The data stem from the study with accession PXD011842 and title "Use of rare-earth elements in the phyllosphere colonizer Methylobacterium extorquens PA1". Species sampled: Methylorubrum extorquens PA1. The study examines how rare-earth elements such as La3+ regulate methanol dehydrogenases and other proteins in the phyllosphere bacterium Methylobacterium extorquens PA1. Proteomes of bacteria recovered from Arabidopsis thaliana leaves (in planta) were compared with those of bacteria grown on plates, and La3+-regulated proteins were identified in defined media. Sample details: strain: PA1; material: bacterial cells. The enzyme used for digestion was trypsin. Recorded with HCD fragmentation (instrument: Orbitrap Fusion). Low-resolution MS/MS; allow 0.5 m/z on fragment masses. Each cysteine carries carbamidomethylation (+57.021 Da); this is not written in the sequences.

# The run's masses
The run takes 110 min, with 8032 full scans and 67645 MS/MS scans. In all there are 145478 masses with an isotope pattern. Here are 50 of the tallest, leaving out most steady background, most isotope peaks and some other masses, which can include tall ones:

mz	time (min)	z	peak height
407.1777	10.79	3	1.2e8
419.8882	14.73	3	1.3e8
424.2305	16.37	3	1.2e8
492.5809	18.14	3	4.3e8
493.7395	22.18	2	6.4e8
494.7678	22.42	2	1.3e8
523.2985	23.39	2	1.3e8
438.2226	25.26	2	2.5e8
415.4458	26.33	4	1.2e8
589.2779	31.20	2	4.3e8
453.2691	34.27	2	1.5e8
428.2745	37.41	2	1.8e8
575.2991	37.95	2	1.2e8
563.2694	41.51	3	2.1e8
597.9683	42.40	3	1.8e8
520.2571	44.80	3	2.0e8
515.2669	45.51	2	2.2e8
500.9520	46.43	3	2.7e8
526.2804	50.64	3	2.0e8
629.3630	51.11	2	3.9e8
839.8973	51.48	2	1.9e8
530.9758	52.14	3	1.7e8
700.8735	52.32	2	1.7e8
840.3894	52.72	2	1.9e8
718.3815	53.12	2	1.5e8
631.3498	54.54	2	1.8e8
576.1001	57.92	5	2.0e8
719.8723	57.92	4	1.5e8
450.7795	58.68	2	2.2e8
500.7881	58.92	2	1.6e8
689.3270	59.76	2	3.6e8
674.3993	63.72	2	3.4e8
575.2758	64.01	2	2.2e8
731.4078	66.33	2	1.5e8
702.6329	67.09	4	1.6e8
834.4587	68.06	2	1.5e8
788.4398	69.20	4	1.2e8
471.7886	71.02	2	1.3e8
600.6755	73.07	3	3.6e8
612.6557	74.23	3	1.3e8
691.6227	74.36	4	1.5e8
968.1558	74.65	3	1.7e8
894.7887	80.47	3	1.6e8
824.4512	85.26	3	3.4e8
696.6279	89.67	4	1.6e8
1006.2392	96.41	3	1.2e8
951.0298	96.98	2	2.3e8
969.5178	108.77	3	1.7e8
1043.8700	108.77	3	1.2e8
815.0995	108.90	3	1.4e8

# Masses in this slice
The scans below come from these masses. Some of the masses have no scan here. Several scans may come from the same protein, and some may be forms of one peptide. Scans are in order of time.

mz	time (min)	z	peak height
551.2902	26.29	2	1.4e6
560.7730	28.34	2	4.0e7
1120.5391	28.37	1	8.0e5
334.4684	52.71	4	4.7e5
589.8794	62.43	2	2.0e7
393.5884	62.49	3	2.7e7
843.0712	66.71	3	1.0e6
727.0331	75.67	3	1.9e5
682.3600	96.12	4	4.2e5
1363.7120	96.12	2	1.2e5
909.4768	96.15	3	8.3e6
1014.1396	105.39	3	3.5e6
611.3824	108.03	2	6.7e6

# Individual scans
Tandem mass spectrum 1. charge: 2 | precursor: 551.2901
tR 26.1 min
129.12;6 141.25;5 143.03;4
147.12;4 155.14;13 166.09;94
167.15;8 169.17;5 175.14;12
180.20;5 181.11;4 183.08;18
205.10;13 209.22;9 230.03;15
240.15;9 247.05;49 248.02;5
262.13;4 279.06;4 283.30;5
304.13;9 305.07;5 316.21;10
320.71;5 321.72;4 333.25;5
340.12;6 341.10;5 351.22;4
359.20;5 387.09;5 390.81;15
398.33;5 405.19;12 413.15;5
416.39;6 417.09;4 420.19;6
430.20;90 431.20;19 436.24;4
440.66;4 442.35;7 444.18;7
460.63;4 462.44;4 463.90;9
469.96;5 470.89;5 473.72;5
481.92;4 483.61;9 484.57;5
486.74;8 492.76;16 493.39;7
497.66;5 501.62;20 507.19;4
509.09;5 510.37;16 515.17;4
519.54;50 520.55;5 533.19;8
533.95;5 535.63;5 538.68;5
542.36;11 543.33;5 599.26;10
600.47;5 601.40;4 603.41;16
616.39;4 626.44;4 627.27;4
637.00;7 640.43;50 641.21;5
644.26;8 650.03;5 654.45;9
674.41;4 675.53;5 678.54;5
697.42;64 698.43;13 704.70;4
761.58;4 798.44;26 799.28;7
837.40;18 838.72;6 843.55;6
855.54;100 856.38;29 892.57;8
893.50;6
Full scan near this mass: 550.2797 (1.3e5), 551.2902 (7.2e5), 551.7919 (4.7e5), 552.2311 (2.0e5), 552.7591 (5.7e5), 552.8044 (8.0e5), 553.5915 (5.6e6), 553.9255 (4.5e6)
Peaks accounted for:
175.14 → y1 +R
262.13 → y2 +S
333.25 → y3 +A
430.20 → y4 +P
640.43 → y6 +PI
697.42 → y7 +G
798.44 → y8 +T
855.54 → y9 +G
247.05 → b2 +VM(ox)
304.13 → b3 +G
405.19 → b4 +T
316.21 → y3-NH3
387.09 → b4-H2O
444.18 → b5-H2O
542.36 → prec-H2O(2+)
431.20 → y4 isotope
698.43 → y7 isotope
799.28 → y8 isotope
856.38 → y9 isotope
Plausible peptides:
1) VM(ox)GTGPIPASR [99%]

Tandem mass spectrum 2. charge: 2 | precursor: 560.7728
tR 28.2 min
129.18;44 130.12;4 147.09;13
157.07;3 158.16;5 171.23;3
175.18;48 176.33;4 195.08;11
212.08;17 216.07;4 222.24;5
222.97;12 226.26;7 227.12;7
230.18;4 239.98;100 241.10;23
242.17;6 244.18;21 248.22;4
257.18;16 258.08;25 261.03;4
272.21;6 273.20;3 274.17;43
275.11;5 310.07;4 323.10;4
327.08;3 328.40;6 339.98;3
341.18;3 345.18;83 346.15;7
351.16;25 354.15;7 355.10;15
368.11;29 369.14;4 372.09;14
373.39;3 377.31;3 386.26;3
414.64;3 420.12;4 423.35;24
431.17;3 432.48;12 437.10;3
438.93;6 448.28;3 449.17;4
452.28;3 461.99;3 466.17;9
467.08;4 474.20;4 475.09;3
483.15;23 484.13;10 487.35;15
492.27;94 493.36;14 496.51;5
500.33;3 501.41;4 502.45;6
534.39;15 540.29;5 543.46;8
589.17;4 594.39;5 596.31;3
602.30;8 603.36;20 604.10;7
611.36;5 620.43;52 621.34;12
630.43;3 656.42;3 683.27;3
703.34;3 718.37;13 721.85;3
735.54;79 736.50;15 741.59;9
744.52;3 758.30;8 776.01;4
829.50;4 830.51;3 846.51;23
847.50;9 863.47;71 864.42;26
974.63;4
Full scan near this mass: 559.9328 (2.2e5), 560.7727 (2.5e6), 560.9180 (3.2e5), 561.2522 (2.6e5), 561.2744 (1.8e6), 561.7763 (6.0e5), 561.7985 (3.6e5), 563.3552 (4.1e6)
Peaks accounted for:
175.18 → y1 +R
274.17 → y2 +V
345.18 → y3 +A
492.27 → y4 +F
620.43 → y5 +Q
735.54 → y6 +D
863.47 → y7 +Q
432.48 → y7(2+)
258.08 → b2 +EQ
386.26 → b3 +Q
157.07 → y1-H2O
257.18 → y2-NH3
603.36 → y5-NH3
718.37 → y6-NH3
846.51 → y7-NH3
423.35 → y7-H2O(2+)
483.15 → b4-H2O
758.30 → b6-H2O
230.18 → a2
368.11 → b3-H2O or y6(2+)
493.36 → y4 isotope
621.34 → y5 isotope
736.50 → y6 isotope
847.50 → y7-NH3 isotope
864.42 → y7 isotope
Plausible peptides:
1) EQQDQFAVR [99%]

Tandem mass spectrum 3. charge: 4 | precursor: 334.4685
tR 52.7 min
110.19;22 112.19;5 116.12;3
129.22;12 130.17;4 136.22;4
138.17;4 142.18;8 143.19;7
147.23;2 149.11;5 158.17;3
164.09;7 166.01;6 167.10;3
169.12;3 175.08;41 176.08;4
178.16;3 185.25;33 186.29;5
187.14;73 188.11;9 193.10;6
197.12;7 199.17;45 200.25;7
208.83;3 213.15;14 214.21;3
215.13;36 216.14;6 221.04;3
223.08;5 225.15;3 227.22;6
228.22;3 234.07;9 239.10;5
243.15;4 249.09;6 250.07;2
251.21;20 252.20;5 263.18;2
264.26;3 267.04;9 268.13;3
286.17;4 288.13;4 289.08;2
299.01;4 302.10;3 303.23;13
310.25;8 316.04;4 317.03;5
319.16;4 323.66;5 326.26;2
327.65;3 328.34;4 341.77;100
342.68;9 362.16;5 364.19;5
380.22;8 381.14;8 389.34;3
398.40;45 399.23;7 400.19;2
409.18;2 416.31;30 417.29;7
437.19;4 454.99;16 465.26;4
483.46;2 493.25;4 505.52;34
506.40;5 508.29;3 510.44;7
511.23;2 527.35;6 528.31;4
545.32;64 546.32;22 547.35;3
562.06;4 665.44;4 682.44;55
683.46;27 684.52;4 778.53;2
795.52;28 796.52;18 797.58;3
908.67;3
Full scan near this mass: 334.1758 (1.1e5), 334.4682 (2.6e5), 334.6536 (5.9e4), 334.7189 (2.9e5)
Peaks accounted for:
175.08 → y1 +R
303.23 → y2 +K
416.31 → y3 +L
545.32 → y4 +E
682.44 → y5 +H
341.77 → y5(2+)
795.52 → y6 +L
398.40 → y6(2+)
908.67 → y7 +L
454.99 → y7(2+)
505.52 → y8(2+) +T
213.15 → b2 +VL
326.26 → b3 +I
527.35 → y4-H2O
185.25 → a2
110.19 → immonium H
417.29 → y3 isotope
546.32 → y4 isotope
683.46 → y5 isotope
796.52 → y6 isotope
Plausible peptides:
1) VLITLLHELKR [99%]

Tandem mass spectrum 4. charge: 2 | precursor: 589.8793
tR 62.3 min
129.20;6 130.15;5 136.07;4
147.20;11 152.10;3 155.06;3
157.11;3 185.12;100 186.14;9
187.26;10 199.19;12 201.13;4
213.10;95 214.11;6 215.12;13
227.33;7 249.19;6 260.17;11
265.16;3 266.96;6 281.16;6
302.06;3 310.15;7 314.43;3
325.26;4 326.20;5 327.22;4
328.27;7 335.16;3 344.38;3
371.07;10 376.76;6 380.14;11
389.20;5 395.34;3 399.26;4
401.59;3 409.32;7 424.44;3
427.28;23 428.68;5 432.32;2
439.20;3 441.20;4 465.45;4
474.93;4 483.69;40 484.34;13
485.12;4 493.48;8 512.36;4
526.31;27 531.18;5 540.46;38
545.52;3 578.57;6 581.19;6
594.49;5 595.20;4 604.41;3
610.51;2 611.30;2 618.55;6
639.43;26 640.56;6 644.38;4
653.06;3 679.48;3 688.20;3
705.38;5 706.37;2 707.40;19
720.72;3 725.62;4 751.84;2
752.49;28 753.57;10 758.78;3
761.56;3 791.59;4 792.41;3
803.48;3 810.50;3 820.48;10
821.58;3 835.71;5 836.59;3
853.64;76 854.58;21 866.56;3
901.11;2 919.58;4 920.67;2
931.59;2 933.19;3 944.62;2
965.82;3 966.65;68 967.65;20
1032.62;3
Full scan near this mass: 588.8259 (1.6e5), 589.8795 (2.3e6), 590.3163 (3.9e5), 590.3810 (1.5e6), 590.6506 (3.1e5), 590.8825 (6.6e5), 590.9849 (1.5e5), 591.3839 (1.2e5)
Relative to scan 3, this peptide measures about 156.10 Da lighter. Recurring here: that scan's b2 and b3. Moved by the same mass: that scan's y2 to 147.20 (y1 here), y3 to 260.17 (y2 here), y4 to 389.20 (y3 here), y5 to 526.31 (y4 here), y6 to 639.43 (y5 here).
Peaks accounted for:
147.20 → y1 +K
260.17 → y2 +L
389.20 → y3 +E
526.31 → y4 +H
639.43 → y5 +L
752.49 → y6 +L
853.64 → y7 +T
966.65 → y8 +I
483.69 → y8(2+)
213.10 → b2 +VL
326.20 → b3 +I
427.28 → b4 +T
919.58 → b8
1032.62 → b9 +L
409.32 → b4-H2O
185.12 → a2
540.46 → b5 or y9(2+)
640.56 → y5 isotope
753.57 → y6 isotope
854.58 → y7 isotope
920.67 → b8 isotope
967.65 → y8 isotope
Plausible peptides:
1) VLITLLHELK [99%]

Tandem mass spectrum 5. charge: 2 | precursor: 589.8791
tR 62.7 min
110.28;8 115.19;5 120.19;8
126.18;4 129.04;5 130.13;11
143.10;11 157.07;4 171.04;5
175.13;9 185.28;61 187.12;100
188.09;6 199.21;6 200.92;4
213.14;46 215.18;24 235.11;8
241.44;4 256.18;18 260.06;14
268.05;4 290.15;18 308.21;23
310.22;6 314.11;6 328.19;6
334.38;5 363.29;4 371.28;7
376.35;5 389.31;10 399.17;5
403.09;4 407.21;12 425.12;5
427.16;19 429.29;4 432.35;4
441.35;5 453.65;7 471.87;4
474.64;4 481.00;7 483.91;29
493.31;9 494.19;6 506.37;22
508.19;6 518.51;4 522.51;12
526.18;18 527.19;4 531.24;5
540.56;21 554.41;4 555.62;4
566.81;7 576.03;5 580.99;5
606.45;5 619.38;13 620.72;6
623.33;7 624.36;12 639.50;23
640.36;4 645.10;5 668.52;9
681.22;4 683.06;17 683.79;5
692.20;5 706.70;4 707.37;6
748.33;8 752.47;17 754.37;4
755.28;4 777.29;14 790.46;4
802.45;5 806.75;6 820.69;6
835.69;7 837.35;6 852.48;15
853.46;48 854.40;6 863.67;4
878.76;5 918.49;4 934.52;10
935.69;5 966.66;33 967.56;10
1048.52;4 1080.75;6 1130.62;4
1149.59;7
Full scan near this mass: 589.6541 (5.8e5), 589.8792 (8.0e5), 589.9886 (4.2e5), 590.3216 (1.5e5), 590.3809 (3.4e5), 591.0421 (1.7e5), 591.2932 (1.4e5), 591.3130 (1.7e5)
The same precursor as scan 4 and at about the same time. The peaks in common include that scan's y2, y3, y4, y5, y6, y7, y8 and y8(2+).
Peaks accounted for:
260.06 → y2 +LK
389.31 → y3 +E
526.18 → y4 +H
639.50 → y5 +L
752.47 → y6 +L
853.46 → y7 +T
966.66 → y8 +I
483.91 → y8(2+)
213.14 → b2 +VL
427.16 → b4 +IT
790.46 → b7 +LLH
129.04 → y1-H2O
130.13 → y1-NH3
371.28 → y3-H2O
308.21 → b3-H2O
185.28 → a2
540.56 → y9(2+) or b5
527.19 → y4 isotope
640.36 → y5 isotope
854.40 → y7 isotope
967.56 → y8 isotope
Plausible peptides:
1) VLITLLHELK [99%]

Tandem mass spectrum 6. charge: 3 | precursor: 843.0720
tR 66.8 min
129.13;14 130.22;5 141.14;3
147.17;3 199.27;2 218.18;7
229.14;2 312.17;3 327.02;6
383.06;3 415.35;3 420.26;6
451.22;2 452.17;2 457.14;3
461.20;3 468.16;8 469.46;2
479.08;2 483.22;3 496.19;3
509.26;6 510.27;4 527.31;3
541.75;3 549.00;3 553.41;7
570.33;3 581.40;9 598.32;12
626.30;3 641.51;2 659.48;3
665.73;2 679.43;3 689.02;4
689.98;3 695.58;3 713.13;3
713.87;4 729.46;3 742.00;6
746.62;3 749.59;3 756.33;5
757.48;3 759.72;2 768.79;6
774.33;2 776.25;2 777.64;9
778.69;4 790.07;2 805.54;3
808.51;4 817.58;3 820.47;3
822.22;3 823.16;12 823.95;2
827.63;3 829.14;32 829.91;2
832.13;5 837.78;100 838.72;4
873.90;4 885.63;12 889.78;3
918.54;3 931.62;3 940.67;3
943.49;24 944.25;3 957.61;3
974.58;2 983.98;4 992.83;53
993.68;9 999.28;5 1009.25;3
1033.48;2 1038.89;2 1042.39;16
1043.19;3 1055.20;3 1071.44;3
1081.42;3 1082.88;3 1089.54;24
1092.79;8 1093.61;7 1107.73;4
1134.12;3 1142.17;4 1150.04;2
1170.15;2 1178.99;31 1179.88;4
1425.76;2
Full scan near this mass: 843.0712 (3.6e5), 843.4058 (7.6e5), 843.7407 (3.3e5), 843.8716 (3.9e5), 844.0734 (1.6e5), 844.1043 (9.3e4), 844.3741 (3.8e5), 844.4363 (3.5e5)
Peaks accounted for:
147.17 → y1 +K
218.18 → y2 +A
420.26 → y4 +AM
820.47 → y8
777.64 → y14(2+)
885.63 → y16(2+) +TD
992.83 → y18(2+) +VD
1042.39 → y19(2+) +V
1150.04 → y21(2+) +DT
1178.99 → y22(2+) +G
229.14 → b2 +K(carb)G
129.13 → y1-H2O
527.31 → b5-NH3
Plausible peptides:
1) K(carb)GDTVVDTDEYIRDGATVEAMAK [65%]
2) (carb)-KGDTVVDTDEYIRDGATVEAMAK [15%]
3) another sequence or form [20%]

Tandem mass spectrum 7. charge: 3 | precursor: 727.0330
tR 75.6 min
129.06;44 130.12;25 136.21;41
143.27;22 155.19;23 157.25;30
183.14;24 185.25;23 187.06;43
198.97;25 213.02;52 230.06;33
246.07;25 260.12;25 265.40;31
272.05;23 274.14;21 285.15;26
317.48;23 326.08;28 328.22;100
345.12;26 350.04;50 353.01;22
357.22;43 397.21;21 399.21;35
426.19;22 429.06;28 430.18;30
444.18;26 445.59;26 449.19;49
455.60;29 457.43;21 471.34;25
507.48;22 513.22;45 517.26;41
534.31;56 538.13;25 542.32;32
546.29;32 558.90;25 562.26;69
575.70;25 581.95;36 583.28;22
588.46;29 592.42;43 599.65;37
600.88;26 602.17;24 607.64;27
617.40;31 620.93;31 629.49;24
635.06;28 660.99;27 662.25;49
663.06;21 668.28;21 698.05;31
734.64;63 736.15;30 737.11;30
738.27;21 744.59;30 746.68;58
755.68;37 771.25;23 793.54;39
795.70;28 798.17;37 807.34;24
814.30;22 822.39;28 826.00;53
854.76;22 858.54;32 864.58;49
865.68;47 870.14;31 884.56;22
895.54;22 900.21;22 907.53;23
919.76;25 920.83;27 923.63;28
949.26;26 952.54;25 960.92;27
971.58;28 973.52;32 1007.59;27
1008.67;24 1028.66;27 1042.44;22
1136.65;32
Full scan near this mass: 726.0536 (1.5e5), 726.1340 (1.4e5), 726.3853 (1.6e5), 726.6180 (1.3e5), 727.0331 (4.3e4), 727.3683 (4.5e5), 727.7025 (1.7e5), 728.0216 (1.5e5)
Peaks accounted for:
274.14 → y2 +RV
793.54 → y6
864.58 → y7 +A
471.34 → b5
744.59 → b7 +LC
971.58 → b10 +IGG
1028.66 → b11 +G
662.25 → y13(2+) or y5
Plausible peptides:
1) KGLATLCIGGGMGVAMCVERV [90%]

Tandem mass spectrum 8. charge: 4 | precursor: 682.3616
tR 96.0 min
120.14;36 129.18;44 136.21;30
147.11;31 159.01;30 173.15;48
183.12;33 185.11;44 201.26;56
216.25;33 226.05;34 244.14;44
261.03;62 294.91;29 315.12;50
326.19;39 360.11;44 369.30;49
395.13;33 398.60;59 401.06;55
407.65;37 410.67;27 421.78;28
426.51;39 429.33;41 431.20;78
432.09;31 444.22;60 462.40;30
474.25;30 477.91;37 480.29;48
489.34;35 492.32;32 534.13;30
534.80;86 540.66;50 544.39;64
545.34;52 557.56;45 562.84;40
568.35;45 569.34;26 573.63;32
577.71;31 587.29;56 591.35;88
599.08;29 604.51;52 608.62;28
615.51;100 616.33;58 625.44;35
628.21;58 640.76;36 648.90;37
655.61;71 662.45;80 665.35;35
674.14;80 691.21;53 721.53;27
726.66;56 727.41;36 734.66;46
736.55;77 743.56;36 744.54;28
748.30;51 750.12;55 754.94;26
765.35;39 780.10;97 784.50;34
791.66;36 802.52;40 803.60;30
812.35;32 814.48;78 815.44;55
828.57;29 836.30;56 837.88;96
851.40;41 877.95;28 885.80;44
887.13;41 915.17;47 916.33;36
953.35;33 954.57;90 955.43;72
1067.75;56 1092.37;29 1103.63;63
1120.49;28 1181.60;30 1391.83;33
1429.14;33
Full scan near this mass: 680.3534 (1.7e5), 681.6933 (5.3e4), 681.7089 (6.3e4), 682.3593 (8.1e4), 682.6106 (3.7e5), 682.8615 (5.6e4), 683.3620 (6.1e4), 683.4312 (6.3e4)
Peaks accounted for:
147.11 → y1 +K
261.03 → y2 +N
360.11 → y3 +V
431.20 → y4 +A
544.39 → y5 +L
615.51 → y6 +A
743.56 → y7 +Q
814.48 → y8 +A
1103.63 → y11 +AFA
674.14 → y13(2+) +NE
887.13 → y17(2+)
315.12 → b3 +AGW
954.57 → b9
477.91 → b9(2+)
534.13 → b10(2+) +L
655.61 → b12(2+) +IE
691.21 → b13(2+) +A
748.30 → b14(2+) +N
812.35 → b15(2+) +E
1092.37 → b21(2+)
877.95 → y17-H2O(2+)
129.18 → b2 or y1-H2O
885.80 → y9 or y25(3+)
120.14 → immonium F
159.01 → immonium W
432.09 → y4 isotope
Plausible peptides:
1) AGWKPADLDLIEANEAFAAQALAVNK [99%]

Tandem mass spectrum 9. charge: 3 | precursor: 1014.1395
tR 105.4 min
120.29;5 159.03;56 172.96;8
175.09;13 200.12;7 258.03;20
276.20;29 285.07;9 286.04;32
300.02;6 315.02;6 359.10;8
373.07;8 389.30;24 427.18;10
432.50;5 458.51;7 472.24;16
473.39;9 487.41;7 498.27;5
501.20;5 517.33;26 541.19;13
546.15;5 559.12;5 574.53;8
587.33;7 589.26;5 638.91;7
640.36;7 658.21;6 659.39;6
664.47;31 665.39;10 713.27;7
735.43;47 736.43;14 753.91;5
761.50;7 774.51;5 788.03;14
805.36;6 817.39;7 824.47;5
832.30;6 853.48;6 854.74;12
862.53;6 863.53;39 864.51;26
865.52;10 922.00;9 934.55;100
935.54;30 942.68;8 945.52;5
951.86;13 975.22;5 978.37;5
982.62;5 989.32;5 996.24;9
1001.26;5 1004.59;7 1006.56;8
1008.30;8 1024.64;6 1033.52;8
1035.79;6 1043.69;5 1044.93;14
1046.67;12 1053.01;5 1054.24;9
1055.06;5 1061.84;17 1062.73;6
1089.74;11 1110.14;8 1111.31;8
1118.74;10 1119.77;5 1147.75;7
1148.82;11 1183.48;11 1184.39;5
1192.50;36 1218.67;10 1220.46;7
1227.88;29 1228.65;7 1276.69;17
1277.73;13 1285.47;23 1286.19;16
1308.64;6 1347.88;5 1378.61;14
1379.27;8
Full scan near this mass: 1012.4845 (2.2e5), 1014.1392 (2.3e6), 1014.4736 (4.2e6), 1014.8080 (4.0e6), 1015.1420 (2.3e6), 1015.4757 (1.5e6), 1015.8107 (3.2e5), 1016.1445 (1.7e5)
Peaks accounted for:
175.09 → y1 +R
276.20 → y2 +T
389.30 → y3 +L
517.33 → y4 +Q
664.47 → y5 +F
735.43 → y6 +A
863.53 → y7 +Q
934.55 → y8 +A
1147.75 → y10 +NV
1276.69 → y11 +E
1347.88 → y12 +A
817.39 → y15(2+) +GQT
951.86 → y17(2+) +HM
1061.84 → y19(2+) +GY
1118.74 → y20(2+) +N
1192.50 → y21(2+) +F
1227.88 → y22(2+) +A
1285.47 → y23(2+) +D
1378.61 → y24(2+) +W
172.96 → b2 +DG
286.04 → b3 +L
472.24 → b4 +W
587.33 → b5 +D
658.21 → b6 +A
805.36 → b7 +F
1004.59 → b18(2+)
1054.24 → b19(2+) +V
1089.74 → b20(2+) +A
1218.67 → y22-H2O(2+)
640.36 → b6-H2O
788.03 → b14-H2O(2+)
1044.93 → b19-H2O(2+)
1008.30 → prec-H2O(3+)
159.03 → immonium W
665.39 → y5 isotope
736.43 → y6 isotope
864.51 → y7 isotope
935.54 → y8 isotope
1277.73 → y11 isotope
Plausible peptides:
1) DGLWDAFNGYHMGQTAENVAQAFQLTR [99%]

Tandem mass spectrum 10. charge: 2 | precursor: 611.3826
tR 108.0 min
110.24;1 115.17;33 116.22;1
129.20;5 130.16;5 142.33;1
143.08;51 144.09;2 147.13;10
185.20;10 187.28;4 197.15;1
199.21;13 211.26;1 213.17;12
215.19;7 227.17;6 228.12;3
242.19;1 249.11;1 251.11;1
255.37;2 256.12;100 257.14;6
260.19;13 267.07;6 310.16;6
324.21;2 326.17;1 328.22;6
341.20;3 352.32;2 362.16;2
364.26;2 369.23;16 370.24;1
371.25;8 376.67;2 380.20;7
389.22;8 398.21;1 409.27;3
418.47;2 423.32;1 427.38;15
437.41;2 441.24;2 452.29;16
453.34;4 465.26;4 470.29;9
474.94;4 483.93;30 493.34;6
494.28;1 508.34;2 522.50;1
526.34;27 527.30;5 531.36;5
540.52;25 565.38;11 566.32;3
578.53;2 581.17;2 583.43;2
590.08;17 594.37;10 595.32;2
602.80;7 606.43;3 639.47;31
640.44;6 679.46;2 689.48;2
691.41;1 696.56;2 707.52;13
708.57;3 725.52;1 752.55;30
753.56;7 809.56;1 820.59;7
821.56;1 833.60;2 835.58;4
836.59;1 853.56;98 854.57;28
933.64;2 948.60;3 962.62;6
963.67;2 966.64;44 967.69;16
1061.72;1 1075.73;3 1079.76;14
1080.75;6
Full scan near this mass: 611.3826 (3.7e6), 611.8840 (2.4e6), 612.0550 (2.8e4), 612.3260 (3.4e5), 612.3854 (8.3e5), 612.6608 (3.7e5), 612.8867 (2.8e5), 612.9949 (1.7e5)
Against scan 4, the neutral mass is about 43.01 Da heavier. Recurring here: scan 4's y2, y3, y4, y5, y6, y7, y8 and y8(2+). Shifted by that mass: scan 4's b2 to 256.12, b3 to 369.23, b4 to 470.29, b8 to 962.62, b9 to 1075.73.
Peaks accounted for:
147.13 → y1 +K
260.19 → y2 +L
389.22 → y3 +E
526.34 → y4 +H
639.47 → y5 +L
752.55 → y6 +L
853.56 → y7 +T
427.38 → y7(2+)
966.64 → y8 +I
483.93 → y8(2+)
1079.76 → y9 +L
540.52 → y9(2+)
143.08 → b1 +(carb)-V
256.12 → b2 +L
369.23 → b3 +I
470.29 → b4 +T
962.62 → b8
1075.73 → b9 +L
129.20 → y1-H2O
130.16 → y1-NH3
371.25 → y3-H2O
508.34 → y4-H2O
835.58 → y7-H2O
948.60 → y8-H2O
452.29 → b4-H2O
565.38 → b5-H2O
115.17 → a1
341.20 → a3
370.24 → b3 isotope
527.30 → y4 isotope
566.32 → b5-H2O isotope
640.44 → y5 isotope
753.56 → y6 isotope
854.57 → y7 isotope
963.67 → b8 isotope
967.69 → y8 isotope
1080.75 → y9 isotope
Plausible peptides:
1) (carb)-VLITLLHELK [85%]
2) another sequence or form [15%]

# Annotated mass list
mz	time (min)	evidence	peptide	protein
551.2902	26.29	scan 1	VM(ox)GTGPIPASR	Beta-ketothiolase (A0AAX3WAP5)
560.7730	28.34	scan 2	EQQDQFAVR	Beta-ketothiolase (A0AAX3WAP5)
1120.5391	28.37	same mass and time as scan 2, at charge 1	EQQDQFAVR	Beta-ketothiolase (A0AAX3WAP5)
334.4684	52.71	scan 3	VLITLLHELKR	Beta-ketothiolase (A0AAX3WAP5)
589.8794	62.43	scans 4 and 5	VLITLLHELK	Beta-ketothiolase (A0AAX3WAP5)
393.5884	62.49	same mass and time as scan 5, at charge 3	VLITLLHELK	Beta-ketothiolase (A0AAX3WAP5)
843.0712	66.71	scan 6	K(carb)GDTVVDTDEYIRDGATVEAMAK (uncertain)	Beta-ketothiolase (A0AAX3WAP5), if the peptide is right
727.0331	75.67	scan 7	KGLATLCIGGGMGVAMCVERV	Beta-ketothiolase (A0AAX3WAP5)
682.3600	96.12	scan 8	AGWKPADLDLIEANEAFAAQALAVNK	Beta-ketothiolase (A0AAX3WAP5)
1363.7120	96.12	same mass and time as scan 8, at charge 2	AGWKPADLDLIEANEAFAAQALAVNK	Beta-ketothiolase (A0AAX3WAP5)
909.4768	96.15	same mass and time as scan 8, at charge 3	AGWKPADLDLIEANEAFAAQALAVNK	Beta-ketothiolase (A0AAX3WAP5)
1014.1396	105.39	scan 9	DGLWDAFNGYHMGQTAENVAQAFQLTR	Beta-ketothiolase (A0AAX3WAP5)
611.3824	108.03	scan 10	(carb)-VLITLLHELK	Beta-ketothiolase (A0AAX3WAP5)

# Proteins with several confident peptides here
- Scans 1, 2, 3, 4, 5, 7, 8, 9 and 10: 7 peptides of Beta-ketothiolase (KEC54_19050, A0AAX3WAP5, Methylorubrum extorquens). These scans cover residues 148-183, 289-299, 305-330, 359-369 and 374-394 of its 394 residues. Scan 6 may belong here too.